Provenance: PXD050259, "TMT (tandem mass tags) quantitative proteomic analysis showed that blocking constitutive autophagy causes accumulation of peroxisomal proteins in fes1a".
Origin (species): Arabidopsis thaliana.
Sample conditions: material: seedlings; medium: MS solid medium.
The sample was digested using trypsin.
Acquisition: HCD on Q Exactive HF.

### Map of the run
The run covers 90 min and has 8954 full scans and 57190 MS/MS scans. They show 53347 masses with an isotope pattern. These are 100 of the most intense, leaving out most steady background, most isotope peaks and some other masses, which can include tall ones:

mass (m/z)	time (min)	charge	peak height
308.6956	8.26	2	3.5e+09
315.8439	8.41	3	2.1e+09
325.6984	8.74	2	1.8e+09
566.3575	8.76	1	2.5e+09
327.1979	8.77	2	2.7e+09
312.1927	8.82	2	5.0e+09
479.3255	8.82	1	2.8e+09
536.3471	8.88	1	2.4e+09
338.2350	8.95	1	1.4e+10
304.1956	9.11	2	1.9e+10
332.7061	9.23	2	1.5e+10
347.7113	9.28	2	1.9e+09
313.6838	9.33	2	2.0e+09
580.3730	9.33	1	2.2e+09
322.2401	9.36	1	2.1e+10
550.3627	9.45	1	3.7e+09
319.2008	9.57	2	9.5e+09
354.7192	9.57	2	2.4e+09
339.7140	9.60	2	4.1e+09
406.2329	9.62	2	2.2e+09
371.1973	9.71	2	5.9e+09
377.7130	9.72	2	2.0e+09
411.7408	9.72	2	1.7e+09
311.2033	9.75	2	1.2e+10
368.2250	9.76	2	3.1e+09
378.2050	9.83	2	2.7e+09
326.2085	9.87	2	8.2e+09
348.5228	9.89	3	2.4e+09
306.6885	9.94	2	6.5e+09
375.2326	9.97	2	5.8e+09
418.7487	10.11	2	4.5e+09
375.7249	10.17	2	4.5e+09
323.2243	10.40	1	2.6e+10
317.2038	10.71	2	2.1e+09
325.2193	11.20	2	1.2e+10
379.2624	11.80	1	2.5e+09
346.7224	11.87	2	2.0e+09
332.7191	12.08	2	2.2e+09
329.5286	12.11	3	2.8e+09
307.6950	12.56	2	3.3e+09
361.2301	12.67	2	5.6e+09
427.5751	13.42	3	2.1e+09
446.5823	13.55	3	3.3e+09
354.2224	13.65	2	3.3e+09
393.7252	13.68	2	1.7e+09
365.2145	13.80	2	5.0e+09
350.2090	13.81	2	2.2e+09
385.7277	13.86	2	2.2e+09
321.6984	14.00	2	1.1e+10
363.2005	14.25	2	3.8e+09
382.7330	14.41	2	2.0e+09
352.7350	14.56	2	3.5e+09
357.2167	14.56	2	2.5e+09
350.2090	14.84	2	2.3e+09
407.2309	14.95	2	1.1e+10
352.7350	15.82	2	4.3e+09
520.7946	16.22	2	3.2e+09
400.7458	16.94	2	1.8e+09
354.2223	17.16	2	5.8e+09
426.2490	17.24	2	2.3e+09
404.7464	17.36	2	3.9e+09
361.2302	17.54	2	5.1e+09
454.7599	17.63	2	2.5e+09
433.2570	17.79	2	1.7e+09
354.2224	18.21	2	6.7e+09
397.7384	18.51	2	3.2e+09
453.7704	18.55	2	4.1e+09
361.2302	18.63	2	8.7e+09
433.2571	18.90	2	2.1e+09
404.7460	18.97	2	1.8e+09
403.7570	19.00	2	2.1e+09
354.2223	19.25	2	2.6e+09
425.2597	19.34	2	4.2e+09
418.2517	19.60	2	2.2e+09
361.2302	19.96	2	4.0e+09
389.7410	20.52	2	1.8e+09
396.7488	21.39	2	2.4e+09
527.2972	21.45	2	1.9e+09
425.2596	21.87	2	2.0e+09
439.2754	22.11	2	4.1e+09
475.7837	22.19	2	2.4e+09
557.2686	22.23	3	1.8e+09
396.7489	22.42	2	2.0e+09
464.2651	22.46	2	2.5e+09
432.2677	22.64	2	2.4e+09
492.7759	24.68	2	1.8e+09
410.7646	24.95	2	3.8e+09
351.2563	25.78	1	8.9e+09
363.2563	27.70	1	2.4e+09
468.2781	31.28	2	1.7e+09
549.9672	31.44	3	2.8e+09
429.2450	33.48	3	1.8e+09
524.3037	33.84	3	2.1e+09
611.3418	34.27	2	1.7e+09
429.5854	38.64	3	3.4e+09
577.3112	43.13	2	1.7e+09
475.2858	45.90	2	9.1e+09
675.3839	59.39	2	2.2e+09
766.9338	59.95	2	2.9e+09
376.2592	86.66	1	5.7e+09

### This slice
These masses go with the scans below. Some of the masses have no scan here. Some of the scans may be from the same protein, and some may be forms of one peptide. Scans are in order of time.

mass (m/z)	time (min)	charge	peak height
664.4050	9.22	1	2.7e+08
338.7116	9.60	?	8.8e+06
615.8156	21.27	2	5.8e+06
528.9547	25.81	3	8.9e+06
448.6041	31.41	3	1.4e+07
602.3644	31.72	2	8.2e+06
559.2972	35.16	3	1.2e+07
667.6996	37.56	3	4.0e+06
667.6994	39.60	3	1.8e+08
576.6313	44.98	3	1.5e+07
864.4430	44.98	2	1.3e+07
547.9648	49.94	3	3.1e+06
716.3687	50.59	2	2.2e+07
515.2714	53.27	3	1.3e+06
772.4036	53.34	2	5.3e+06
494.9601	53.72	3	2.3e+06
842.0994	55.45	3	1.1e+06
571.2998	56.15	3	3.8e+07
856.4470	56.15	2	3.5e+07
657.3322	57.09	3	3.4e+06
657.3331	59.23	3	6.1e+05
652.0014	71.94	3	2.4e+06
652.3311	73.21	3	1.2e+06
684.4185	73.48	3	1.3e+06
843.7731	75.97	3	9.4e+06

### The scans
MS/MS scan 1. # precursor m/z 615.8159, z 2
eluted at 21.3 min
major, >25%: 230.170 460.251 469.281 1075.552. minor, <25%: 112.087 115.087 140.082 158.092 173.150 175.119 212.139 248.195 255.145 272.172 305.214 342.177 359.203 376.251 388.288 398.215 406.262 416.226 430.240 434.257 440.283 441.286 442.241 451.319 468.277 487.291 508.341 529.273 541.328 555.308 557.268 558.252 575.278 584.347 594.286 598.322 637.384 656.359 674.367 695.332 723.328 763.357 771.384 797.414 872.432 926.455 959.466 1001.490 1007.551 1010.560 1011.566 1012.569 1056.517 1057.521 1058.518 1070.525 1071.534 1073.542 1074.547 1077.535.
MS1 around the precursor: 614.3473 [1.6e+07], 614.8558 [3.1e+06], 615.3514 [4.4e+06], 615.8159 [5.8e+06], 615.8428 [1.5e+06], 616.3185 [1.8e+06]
Leading candidate: [TMTpro]-YSTN[Deamidated]TSPR [very strong, 99%]
Peak annotations: 112.087 imm R-NH3 | 158.092 y1-NH3 | 175.119 y1 | 255.145 y2-NH3 | 272.172 y2 | 305.214 whole tag | 342.177 y3-NH3 | 359.203 y3 | 440.283 a1 | 442.241 y4-H2O | 460.251 y4 | 468.277 b1 | 555.308 b2 | 557.268 y5-H2O | 558.252 y5-NH3 | 575.278 y5 | 656.359 b3 | 763.357 y7 | 771.384 b4 | 872.432 b5 | 959.466 b6 | 1056.517 b7 | 1057.521 b7 iso1 | 1058.518 b7 iso2

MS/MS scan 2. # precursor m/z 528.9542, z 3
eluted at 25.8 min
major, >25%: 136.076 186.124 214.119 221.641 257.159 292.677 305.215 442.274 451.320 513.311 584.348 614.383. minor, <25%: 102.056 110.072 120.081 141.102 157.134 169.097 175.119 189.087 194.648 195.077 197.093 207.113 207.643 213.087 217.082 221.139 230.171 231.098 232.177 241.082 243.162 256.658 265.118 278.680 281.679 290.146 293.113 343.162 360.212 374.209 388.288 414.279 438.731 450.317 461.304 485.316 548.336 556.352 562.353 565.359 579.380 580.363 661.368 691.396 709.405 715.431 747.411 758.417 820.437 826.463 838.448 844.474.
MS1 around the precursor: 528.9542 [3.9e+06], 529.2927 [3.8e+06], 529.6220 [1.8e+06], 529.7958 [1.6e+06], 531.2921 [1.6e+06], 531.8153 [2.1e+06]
Leading candidate: [TMTpro]-HAAYEEEK[TMTpro] [very strong, 99%]
Peak annotations: 102.056 imm E | 110.072 imm H | 136.076 imm Y | 221.641 b1 2+ | 257.159 b2 2+ | 265.118 int YE-CO | 281.679 y2-H2O 2+ | 292.677 b3 2+ | 293.113 int YE | 305.215 whole tag | 374.209 b4 2+ | 414.279 a1 | 438.731 b5 2+ | 442.274 b1 | 451.320 y1 | 485.316 a2 | 513.311 b2 | 556.352 a3 | 562.353 y2-H2O | 580.363 y2 | 584.348 b3 | 691.396 y3-H2O | 709.405 y3 | 747.411 b4 | 820.437 y4-H2O | 838.448 y4

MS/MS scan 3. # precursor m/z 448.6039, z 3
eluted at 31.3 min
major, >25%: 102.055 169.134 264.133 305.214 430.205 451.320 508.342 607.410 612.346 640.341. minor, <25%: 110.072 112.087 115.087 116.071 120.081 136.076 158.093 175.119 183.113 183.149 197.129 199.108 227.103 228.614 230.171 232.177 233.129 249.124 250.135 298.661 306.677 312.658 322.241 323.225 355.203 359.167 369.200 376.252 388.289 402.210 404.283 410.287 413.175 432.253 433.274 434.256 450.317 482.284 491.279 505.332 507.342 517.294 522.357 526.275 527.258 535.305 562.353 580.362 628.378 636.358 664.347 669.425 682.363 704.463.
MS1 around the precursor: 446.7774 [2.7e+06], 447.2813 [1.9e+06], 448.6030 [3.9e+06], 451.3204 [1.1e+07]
Leading candidate: SDRAPIPVGK[TMTpro] [very strong, 99%]
Peak annotations: 112.087 imm R-NH3 | 264.133 b5 2+ | 305.214 whole tag | 359.167 b3 | 369.200 b7 2+ | 402.210 a4 | 413.175 b4-NH3 | 430.205 b4 | 451.320 y1 | 508.342 y2 | 527.258 b5 | 607.410 y3 | 612.346 a6 | 640.341 b6 | 704.463 y4

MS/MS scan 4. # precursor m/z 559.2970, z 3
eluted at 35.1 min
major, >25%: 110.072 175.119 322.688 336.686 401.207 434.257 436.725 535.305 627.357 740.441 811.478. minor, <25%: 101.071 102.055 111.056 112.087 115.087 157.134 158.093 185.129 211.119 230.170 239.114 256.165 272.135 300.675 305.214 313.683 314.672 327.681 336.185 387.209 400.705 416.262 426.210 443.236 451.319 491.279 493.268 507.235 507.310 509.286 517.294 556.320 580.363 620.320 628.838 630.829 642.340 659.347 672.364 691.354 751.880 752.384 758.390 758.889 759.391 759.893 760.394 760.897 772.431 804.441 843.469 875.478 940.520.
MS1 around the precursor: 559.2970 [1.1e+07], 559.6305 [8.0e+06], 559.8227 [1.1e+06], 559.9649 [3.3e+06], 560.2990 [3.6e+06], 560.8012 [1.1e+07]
Leading candidate: [TMTpro]-ETHEAIAIAM[Oxidation]NR [very strong, 99%]
Peak annotations: 102.055 imm E | 110.072 imm H | 112.087 imm R-NH3 | 157.134 int AI-CO | 158.093 y1-NH3 | 175.119 y1 | 185.129 int AI | 211.119 int TH-CO | 239.114 int TH | 256.165 int AIA | 272.135 y2-NH3 | 305.214 whole tag | 327.681 b3-H2O 2+ | 336.686 b3 2+ | 401.207 b4 2+ | 434.257 b1 | 436.725 b5 2+ | 443.236 y4-CH4SO | 493.268 b6 2+ | 507.235 y4 | 507.310 a2 | 517.294 b2-H2O | 535.305 b2 | 556.320 y5-CH4SO | 620.320 y5 | 627.357 y6-CH4SO | 672.364 b3 | 691.354 y6 | 740.441 y7-CH4SO | 804.441 y7 | 811.478 y8-CH4SO | 875.478 y8 | 940.520 y9-CH4SO

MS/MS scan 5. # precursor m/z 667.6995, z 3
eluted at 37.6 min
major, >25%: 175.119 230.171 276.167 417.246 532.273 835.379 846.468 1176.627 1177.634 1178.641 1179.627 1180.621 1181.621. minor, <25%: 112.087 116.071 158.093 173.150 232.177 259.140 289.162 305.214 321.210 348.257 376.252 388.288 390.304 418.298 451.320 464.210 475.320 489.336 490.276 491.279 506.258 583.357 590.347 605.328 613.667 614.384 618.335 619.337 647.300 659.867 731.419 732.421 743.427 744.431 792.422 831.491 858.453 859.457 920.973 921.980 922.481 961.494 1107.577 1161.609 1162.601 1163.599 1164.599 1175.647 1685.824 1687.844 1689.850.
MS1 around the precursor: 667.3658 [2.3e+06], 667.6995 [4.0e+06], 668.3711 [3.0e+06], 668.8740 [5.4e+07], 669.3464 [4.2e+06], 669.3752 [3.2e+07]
Leading candidate: [TMTpro]-IAK[TMTpro]EDSTDDIER via the M+1 peak [very strong, 99%]
Peak annotations: 112.087 imm R-NH3 | 158.093 y1-NH3 | 175.119 y1 | 305.214 whole tag | 390.304 a1 | 417.246 y3 | 418.298 b1 | 489.336 b2 | 532.273 y4 | 583.357 b5 2+ | 647.300 y5 | 792.422 b9 2+ | 835.379 y7

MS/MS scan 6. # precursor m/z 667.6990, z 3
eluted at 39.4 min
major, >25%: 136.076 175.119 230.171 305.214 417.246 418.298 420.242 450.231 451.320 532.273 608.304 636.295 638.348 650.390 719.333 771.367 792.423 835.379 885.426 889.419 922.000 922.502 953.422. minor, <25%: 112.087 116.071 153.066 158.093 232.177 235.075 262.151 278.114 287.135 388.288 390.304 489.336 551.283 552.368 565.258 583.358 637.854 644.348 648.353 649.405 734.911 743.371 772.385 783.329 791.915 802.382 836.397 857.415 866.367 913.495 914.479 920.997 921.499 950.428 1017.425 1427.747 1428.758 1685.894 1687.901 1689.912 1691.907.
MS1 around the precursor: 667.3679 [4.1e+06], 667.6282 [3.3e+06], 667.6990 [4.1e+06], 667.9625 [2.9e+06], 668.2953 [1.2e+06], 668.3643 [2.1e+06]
Leading candidate: [TMTpro]-IAK[TMTpro]EDSTDDIER via the M+1 peak [very strong, 99%]
Peak annotations: 112.087 imm R-NH3 | 158.093 y1-NH3 | 175.119 y1 | 287.135 y2-NH3 | 305.214 whole tag | 390.304 a1 | 417.246 y3 | 418.298 b1 | 489.336 b2 | 532.273 y4 | 583.358 b5 2+ | 734.911 b8 2+ | 792.423 b9 2+ | 835.379 y7 | 913.495 b11 2+

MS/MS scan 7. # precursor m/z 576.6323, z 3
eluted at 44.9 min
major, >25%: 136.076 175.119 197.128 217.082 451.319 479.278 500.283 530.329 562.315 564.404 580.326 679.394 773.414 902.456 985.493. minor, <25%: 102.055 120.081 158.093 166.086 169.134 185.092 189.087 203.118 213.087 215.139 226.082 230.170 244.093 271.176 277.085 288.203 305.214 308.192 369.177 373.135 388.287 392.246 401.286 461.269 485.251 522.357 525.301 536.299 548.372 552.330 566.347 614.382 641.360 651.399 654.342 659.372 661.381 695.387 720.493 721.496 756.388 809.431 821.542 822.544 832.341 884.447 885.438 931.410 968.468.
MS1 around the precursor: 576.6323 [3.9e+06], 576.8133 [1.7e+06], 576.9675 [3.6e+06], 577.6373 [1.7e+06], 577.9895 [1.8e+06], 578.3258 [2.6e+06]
Leading candidate: [TMTpro]-SSTVM[Oxidation]ENEEILR [very strong, 99%]
Peak annotations: 102.055 imm E | 158.093 y1-NH3 | 175.119 y1 | 189.087 int ST | 226.082 int EN-H2O | 244.093 int EN | 271.176 y2-NH3 | 277.085 int M[Oxidation]E | 288.203 y2 | 305.214 whole tag | 373.135 int ENE | 392.246 b1 | 401.286 y3 | 461.269 b2-H2O | 479.278 b2 | 530.329 y4 | 552.330 a3 | 562.315 b3-H2O | 580.326 b3 | 641.360 y5-H2O | 651.399 a4 | 659.372 y5 | 661.381 b4-H2O | 679.394 b4 | 756.388 y6-NH3 | 773.414 y6 | 884.447 y7-H2O | 885.438 y7-NH3 | 902.456 y7 | 985.493 y8-CH4SO

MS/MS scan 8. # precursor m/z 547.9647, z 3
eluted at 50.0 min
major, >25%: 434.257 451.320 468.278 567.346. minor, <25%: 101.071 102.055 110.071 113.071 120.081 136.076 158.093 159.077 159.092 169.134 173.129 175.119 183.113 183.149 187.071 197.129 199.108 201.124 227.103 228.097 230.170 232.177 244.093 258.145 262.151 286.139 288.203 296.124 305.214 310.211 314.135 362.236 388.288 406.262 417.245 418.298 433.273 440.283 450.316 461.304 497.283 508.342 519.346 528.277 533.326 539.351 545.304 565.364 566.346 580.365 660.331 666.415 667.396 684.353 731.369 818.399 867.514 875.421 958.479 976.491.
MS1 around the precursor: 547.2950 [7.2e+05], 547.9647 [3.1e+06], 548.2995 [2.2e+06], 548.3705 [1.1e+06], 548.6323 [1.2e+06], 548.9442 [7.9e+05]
Leading candidate: [TMTpro]-YVVTGSADQELR [very strong, 99%]
Peak annotations: 101.071 imm Q | 102.055 imm E | 136.076 imm Y | 158.093 y1-NH3 | 175.119 y1 | 258.145 int VTG | 288.203 y2 | 305.214 whole tag | 417.245 y3 | 440.283 a1 | 468.278 b1 | 528.277 y4-NH3 | 539.351 a2 | 545.304 y4 | 567.346 b2 | 660.331 y5 | 666.415 b3 | 731.369 y6 | 818.399 y7 | 875.421 y8

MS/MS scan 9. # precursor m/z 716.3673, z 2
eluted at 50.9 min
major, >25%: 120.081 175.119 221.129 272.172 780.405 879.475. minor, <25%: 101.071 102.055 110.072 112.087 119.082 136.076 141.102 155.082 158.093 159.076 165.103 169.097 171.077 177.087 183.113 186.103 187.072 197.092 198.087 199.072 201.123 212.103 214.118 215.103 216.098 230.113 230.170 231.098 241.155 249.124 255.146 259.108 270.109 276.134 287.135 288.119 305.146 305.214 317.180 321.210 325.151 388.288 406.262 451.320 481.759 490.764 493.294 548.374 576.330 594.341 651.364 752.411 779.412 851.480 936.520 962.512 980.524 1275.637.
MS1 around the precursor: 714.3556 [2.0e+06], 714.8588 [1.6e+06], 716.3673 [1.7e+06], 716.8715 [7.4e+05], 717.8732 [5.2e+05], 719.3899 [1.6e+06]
Leading candidate: [TMTpro]-TSTGEVTFQSA [very strong, 99%]
Peak annotations: 101.071 imm Q | 102.055 imm E | 120.081 imm F | 159.076 y2-H2O | 177.087 y2 | 183.113 int VT-H2O | 187.072 int GE | 198.087 int QS-H2O | 201.123 int VT | 216.098 int QS | 221.129 int TF-CO | 249.124 int TF | 276.134 int FQ | 287.135 y3-H2O | 288.119 y3-NH3 | 305.146 y3 | 305.214 whole tag | 406.262 b1 | 493.294 b2 | 576.330 b3-H2O | 594.341 b3 | 651.364 b4 | 752.411 a5 | 780.405 b5 | 851.480 a6 | 879.475 b6 | 962.512 b7-H2O | 980.524 b7

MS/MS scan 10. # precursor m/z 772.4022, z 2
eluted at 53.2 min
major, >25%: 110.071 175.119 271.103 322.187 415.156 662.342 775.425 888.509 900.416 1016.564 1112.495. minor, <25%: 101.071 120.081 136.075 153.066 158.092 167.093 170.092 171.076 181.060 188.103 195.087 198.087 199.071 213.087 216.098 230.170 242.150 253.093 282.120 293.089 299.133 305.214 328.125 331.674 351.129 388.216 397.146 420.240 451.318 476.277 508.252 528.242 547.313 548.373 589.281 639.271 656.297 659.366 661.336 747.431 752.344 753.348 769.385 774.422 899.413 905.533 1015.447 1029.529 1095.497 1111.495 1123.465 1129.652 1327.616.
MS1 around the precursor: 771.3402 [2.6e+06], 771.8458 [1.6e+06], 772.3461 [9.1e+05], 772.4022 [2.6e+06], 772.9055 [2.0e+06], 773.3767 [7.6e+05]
Leading candidate: [TMTpro]-GNADIIQISGHD [very strong, 99%]
Peak annotations: 101.071 imm Q | 110.071 imm H | 167.093 int GH-CO | 195.087 int GH | 242.150 int IQ | 253.093 y2-H2O | 271.103 y2 | 282.120 int SGH | 305.214 whole tag | 328.125 y3 | 397.146 y4-H2O | 415.156 y4 | 476.277 b2 | 528.242 y5 | 547.313 b3 | 639.271 y6-NH3 | 656.297 y6 | 662.342 b4 | 747.431 a5 | 769.385 y7 | 775.425 b5 | 888.509 b6 | 1016.564 b7 | 1129.652 b8

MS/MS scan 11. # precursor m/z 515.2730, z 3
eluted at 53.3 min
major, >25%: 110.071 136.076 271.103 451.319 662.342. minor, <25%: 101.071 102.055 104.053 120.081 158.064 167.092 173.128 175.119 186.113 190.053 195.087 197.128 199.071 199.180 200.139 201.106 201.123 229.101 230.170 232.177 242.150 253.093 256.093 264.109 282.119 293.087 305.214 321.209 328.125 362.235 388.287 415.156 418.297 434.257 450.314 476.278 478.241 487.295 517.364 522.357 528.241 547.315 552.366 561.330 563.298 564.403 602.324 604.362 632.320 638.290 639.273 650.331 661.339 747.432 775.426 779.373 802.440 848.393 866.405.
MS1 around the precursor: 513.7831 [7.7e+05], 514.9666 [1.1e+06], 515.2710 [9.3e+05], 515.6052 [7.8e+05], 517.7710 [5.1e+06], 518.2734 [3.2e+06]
The same neutral mass as scan 10, at another charge and at about the same time. The peaks in common include that scan's b2, b3, b4, b5, y2, y3, y4 and y5.
Leading candidate: [TMTpro]-GNADIIQISGHD [very strong, 99%]
Peak annotations: 101.071 imm Q | 110.071 imm H | 253.093 y2-H2O | 264.109 int SGH-H2O | 271.103 y2 | 282.119 int SGH | 305.214 whole tag | 328.125 y3 | 362.235 b1 | 415.156 y4 | 476.278 b2 | 528.241 y5 | 547.315 b3 | 638.290 y6-H2O | 639.273 y6-NH3 | 662.342 b4 | 747.432 a5 | 775.426 b5

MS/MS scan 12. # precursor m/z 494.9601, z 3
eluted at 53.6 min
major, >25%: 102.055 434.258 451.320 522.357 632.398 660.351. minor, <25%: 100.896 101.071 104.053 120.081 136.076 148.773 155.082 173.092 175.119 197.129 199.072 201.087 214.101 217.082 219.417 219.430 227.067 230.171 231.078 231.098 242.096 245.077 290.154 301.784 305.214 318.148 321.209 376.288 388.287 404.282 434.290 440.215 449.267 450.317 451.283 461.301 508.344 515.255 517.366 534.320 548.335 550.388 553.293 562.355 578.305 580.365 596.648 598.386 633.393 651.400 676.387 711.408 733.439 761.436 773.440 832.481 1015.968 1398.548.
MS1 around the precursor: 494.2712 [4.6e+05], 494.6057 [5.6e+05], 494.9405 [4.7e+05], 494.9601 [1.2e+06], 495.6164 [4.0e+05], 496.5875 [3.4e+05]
Leading candidate: [TMTpro]-VLDEAEAK[TMTpro] [strong, 95%]
Peak annotations: 102.055 imm E | 305.214 whole tag | 376.288 a1 | 404.282 b1 | 434.290 y1-NH3 | 451.320 y1 | 517.366 b2 | 522.357 y2 | 632.398 b3 | 633.393 y3-H2O | 651.400 y3 | 733.439 a4 | 761.436 b4 | 832.481 b5

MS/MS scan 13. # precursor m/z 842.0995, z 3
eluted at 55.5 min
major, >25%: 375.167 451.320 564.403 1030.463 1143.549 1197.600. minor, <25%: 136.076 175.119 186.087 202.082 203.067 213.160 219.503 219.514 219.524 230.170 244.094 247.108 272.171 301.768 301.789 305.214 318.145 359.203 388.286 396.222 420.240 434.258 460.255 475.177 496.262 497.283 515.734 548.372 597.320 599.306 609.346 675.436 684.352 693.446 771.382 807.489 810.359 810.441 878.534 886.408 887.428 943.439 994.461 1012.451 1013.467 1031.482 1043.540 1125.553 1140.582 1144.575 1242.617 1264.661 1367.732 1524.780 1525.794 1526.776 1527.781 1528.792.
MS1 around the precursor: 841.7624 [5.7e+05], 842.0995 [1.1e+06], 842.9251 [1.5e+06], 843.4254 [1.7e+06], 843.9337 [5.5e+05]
Leading candidate: [TMTpro]-EYSSN[Deamidated]GSLVSDSNANEIK[TMTpro] via the M+1 peak [strong, 90%]
Peak annotations: 136.076 imm Y | 186.087 int NA | 202.082 int SN | 203.067 int SN[Deamidated] | 213.160 int LV | 244.094 int NE | 305.214 whole tag | 434.258 b1 | 451.320 y1 | 564.403 y2 | 597.320 b2 | 675.436 y3-H2O | 684.352 b3 | 693.446 y3 | 771.382 b4 | 807.489 y4 | 878.534 y5 | 886.408 b5 | 943.439 b6 | 1012.451 b7-H2O | 1030.463 b7 | 1143.549 b8 | 1242.617 b9

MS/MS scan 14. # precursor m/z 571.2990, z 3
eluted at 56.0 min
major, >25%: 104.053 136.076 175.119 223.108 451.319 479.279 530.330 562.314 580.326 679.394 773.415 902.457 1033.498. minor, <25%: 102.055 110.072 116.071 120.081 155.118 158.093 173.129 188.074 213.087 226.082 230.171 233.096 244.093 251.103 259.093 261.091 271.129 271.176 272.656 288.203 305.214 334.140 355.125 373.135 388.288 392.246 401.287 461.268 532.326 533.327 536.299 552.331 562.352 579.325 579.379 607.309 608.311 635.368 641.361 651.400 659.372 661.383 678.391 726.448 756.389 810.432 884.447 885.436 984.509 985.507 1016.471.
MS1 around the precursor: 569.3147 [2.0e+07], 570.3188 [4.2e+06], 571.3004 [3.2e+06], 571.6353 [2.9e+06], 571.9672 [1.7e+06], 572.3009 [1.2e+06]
Compared with scan 7, the neutral mass is about 16.00 Da lighter. Shared peaks include scan 7's b4, y1, y2, y3, y4, y5, y6 and y7.
Leading candidate: [TMTpro]-SSTVMENEEILR [very strong, 99%]
Peak annotations: 102.055 imm E | 104.053 imm M | 158.093 y1-NH3 | 175.119 y1 | 226.082 int EN-H2O | 233.096 int ME-CO | 244.093 int EN | 259.093 int EE | 261.091 int ME | 271.176 y2-NH3 | 288.203 y2 | 305.214 whole tag | 355.125 int ENE-H2O | 373.135 int ENE | 392.246 b1 | 401.287 y3 | 461.268 b2-H2O | 479.279 b2 | 530.330 y4 | 552.331 a3 | 562.314 b3-H2O | 580.326 b3 | 608.311 y10-H2O 2+ | 641.361 y5-H2O | 651.400 a4 | 659.372 y5 | 661.383 b4-H2O | 679.394 b4 | 756.389 y6-NH3 | 773.415 y6 | 810.432 b5 | 884.447 y7-H2O | 885.436 y7-NH3 | 902.457 y7 | 1016.471 y8-NH3 | 1033.498 y8

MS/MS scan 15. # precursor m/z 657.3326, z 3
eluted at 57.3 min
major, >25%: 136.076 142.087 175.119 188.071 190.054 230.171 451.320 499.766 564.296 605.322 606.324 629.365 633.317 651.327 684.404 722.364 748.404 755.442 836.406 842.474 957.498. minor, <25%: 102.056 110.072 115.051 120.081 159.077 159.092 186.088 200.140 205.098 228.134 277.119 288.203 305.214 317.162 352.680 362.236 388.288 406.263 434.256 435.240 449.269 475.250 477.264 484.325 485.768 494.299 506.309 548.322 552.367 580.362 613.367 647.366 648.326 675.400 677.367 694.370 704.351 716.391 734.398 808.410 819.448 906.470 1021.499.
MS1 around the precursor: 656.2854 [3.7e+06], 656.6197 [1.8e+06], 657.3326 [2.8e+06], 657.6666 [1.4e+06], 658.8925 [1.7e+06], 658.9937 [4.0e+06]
Leading candidate: [TMTpro]-GSDSANLDSAAEIM[Oxidation]IR [very strong, 99%]
Peak annotations: 102.056 imm E | 175.119 y1 | 288.203 y2 | 305.214 whole tag | 362.236 b1 | 435.240 y3 | 449.269 b2 | 484.325 y4-CH4SO | 548.322 y4 | 564.296 b3 | 613.367 y5-CH4SO | 633.317 b4-H2O | 651.327 b4 | 677.367 y5 | 684.404 y6-CH4SO | 694.370 a5 | 704.351 b5-H2O | 722.364 b5 | 748.404 y6 | 755.442 y7-CH4SO | 808.410 a6 | 836.406 b6 | 842.474 y8-CH4SO | 906.470 y8 | 957.498 y9-CH4SO | 1021.499 y9

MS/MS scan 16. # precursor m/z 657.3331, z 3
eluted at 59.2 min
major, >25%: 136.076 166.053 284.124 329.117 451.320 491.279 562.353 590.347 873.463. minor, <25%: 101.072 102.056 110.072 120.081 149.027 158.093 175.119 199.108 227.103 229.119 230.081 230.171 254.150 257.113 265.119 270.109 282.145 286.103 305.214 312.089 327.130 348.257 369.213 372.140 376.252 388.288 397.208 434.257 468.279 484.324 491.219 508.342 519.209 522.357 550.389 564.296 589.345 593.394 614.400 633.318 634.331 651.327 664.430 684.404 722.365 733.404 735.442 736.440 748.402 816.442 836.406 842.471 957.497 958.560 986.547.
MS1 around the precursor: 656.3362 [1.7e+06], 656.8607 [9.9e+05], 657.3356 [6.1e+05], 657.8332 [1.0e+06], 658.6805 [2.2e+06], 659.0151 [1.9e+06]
Same precursor as scan 15, but 2 min later. The peaks in common include that scan's b3, b4, b5, b6, y1 and y6.
Leading candidate: [TMTpro]-GSDSANLDSAAEIM[Oxidation]IR [strong, 90%]
Peak annotations: 102.056 imm E | 158.093 y1-NH3 | 175.119 y1 | 305.214 whole tag | 484.324 y4-CH4SO | 564.296 b3 | 633.318 b4-H2O | 651.327 b4 | 684.404 y6-CH4SO | 722.365 b5 | 748.402 y6 | 836.406 b6 | 842.471 y8-CH4SO | 957.497 y9-CH4SO
Another precursor seems to contribute: [TMTpro]-EGVPEGLYM[Oxidation], 2+, precursor 657.83. Ions: 166.053 y1 | 329.117 y2 | 491.279 b2 | 590.347 b3 | 816.442 b5 | 873.463 b6 | 986.547 b7

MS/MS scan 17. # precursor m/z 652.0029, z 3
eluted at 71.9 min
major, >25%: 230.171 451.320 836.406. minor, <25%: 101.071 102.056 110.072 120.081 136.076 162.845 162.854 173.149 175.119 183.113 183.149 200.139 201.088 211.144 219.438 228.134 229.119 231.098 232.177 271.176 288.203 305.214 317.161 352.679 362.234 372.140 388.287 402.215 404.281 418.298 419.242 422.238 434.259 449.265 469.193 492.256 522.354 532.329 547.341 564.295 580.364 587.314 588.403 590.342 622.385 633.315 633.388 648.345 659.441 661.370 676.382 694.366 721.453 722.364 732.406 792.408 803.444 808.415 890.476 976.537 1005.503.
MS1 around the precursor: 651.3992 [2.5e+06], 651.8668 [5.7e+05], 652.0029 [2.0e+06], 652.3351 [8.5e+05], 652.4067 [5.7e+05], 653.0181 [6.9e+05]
Compared with scan 15, the neutral mass is about 15.99 Da lighter. Shared peaks include scan 15's b1, b2, b3, b5, b6, y1 and y2. Moved by the same mass: scan 15's y3 to 419.242, y4 to 532.329, y5 to 661.370, y6 to 732.406, y8 to 890.476.
Leading candidate: [TMTpro]-GSDSANLDSAAEIMIR [very strong, 99%]
Peak annotations: 102.056 imm E | 175.119 y1 | 271.176 y2-NH3 | 288.203 y2 | 305.214 whole tag | 362.234 b1 | 402.215 y3-NH3 | 419.242 y3 | 449.265 b2 | 532.329 y4 | 564.295 b3 | 633.315 b4-H2O | 661.370 y5 | 694.366 a5 | 722.364 b5 | 732.406 y6 | 803.444 y7 | 808.415 a6 | 836.406 b6 | 890.476 y8 | 1005.503 y9

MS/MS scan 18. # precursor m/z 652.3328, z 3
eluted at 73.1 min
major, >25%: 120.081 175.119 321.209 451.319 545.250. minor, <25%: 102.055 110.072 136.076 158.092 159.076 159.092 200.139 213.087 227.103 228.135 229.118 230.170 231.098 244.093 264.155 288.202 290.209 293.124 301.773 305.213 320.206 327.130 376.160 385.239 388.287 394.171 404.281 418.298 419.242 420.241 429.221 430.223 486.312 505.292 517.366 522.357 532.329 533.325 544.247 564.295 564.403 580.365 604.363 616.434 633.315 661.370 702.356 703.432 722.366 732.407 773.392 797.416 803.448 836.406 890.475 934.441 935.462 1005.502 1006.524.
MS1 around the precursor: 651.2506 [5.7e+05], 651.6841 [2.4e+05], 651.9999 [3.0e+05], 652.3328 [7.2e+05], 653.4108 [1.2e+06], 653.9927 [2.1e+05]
Leading candidate: [TMTpro]-GSDSANLDSAAEIMIR via the M+1 peak [very strong, 99%]
Peak annotations: 102.055 imm E | 158.092 y1-NH3 | 175.119 y1 | 288.202 y2 | 305.213 whole tag | 419.242 y3 | 532.329 y4 | 564.295 b3 | 633.315 b4-H2O | 661.370 y5 | 722.366 b5 | 732.407 y6 | 803.448 y7 | 836.406 b6 | 890.475 y8 | 1005.502 y9

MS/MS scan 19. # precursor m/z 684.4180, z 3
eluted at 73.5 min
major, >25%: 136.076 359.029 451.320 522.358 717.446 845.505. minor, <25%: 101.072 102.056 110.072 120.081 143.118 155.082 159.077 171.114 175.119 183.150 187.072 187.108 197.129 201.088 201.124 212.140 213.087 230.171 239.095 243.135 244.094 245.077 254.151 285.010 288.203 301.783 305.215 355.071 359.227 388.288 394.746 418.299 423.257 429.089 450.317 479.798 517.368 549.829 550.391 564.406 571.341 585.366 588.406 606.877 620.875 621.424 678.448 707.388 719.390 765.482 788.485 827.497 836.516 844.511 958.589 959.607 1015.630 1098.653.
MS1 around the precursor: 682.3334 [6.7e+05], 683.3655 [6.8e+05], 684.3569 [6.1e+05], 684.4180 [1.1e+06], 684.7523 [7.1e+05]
Leading candidate: [TMTpro]-LVAEAGIGTVASGVAK[TMTpro] [very strong, 99%]
Peak annotations: 102.056 imm E | 143.118 int VA-CO | 159.077 int GT | 171.114 int VA | 201.088 int AE | 201.124 int TV | 305.215 whole tag | 418.299 b1 | 451.320 y1 | 517.368 b2 | 522.358 y2 | 588.406 b3 | 621.424 y3 | 678.448 y4 | 717.446 b4 | 765.482 y5 | 788.485 b5 | 827.497 b6-H2O | 836.516 y6 | 845.505 b6 | 958.589 b7 | 1098.653 b9-H2O

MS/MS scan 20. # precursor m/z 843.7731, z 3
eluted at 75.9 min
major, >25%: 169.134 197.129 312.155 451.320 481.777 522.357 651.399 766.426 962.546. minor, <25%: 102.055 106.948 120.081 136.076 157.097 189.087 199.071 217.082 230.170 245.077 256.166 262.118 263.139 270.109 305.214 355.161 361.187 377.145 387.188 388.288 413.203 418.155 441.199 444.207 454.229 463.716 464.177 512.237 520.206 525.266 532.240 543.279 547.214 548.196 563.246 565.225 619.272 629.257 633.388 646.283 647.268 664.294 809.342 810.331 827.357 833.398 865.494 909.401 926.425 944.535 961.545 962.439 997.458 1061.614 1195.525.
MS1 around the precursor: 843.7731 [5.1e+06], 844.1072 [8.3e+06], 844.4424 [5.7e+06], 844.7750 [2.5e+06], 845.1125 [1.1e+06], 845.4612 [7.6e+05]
Leading candidate: TSDNFVYVASEVGVVPVDEAK[TMTpro] [very strong, 99%]
Peak annotations: 102.055 imm E | 120.081 imm F | 136.076 imm Y | 157.097 int VG | 169.134 int VP-CO | 189.087 b2 | 197.129 int VP | 199.071 int SE-H2O | 217.082 int SE | 245.077 int DE | 256.166 int VGV | 262.118 int NF | 263.139 int VY | 305.214 whole tag | 312.155 int PVD | 361.187 int NFV | 377.145 int DNF | 387.188 int VASE | 418.155 b4 | 441.199 int PVDE | 451.320 y1 | 464.177 int SDNF | 481.777 y6 2+ | 512.237 int PVDEA | 522.357 y2 | 547.214 b5-H2O | 548.196 b5-NH3 | 565.225 b5 | 633.388 y3-H2O | 646.283 b6-H2O | 647.268 b6-NH3 | 651.399 y3 | 664.294 b6 | 766.426 y4 | 809.342 b7-H2O | 810.331 b7-NH3 | 827.357 b7 | 865.494 y5 | 909.401 b8-NH3 | 926.425 b8 | 944.535 y6-H2O | 962.546 y6 | 997.458 b9 | 1061.614 y7 | 1195.525 b11-H2O

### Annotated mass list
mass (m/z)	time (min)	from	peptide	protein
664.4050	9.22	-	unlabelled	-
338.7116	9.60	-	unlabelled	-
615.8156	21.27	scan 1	[TMTpro]-YSTN[Deamidated]TSPR	GLU1
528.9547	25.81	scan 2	[TMTpro]-HAAYEEEK[TMTpro]	Small-subunit processome Utp12 domain-containing protein (A0A654FBA3)
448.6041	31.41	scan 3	SDRAPIPVGK[TMTpro]	GLU1
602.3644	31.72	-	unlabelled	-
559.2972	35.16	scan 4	[TMTpro]-ETHEAIAIAM[Oxidation]NR	GLU1
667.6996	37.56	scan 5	[TMTpro]-IAK[TMTpro]EDSTDDIER via the M+1 peak	GLU1
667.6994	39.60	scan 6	[TMTpro]-IAK[TMTpro]EDSTDDIER via the M+1 peak	GLU1
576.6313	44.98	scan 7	[TMTpro]-SSTVM[Oxidation]ENEEILR	GLU1
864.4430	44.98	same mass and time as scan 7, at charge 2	[TMTpro]-SSTVM[Oxidation]ENEEILR	GLU1
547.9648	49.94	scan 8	[TMTpro]-YVVTGSADQELR	Small-subunit processome Utp12 domain-containing protein (A0A654FBA3)
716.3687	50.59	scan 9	[TMTpro]-TSTGEVTFQSA	GLU1
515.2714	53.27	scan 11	[TMTpro]-GNADIIQISGHD	GLU1
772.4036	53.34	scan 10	[TMTpro]-GNADIIQISGHD	GLU1
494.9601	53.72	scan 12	[TMTpro]-VLDEAEAK[TMTpro]	Small-subunit processome Utp12 domain-containing protein (A0A654FBA3)
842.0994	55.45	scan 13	[TMTpro]-EYSSN[Deamidated]GSLVSDSNANEIK[TMTpro] via the M+1 peak	Small-subunit processome Utp12 domain-containing protein (A0A654FBA3)
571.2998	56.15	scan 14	[TMTpro]-SSTVMENEEILR	GLU1
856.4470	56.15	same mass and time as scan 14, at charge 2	[TMTpro]-SSTVMENEEILR	GLU1
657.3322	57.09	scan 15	[TMTpro]-GSDSANLDSAAEIM[Oxidation]IR	GLU1
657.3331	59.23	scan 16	[TMTpro]-GSDSANLDSAAEIM[Oxidation]IR	GLU1
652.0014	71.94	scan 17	[TMTpro]-GSDSANLDSAAEIMIR	GLU1
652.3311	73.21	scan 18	[TMTpro]-GSDSANLDSAAEIMIR via the M+1 peak	GLU1
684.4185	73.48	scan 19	[TMTpro]-LVAEAGIGTVASGVAK[TMTpro]	GLU1
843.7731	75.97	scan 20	TSDNFVYVASEVGVVPVDEAK[TMTpro]	GLU1

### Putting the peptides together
- Scans 1, 3, 4, 5, 6, 7, 9, 10, 11, 14, 15, 16, 17, 18, 19 and 20: 10 peptides of Ferredoxin-dependent glutamate synthase 1, chloroplastic/mitochondrial (GLU1, Q9ZNZ7). These scans cover residues 240-251, 317-324, 377-392, 467-487, 543-554, 951-960, 984-995, 1135-1162 and 1612-1622 of its 1622 residues.
- Scans 2, 8, 12 and 13: 4 peptides of Small-subunit processome Utp12 domain-containing protein (At3g21540, A0A654FBA3). These scans cover residues 204-215, 221-238, 292-299 and 769-776 of its 955 residues.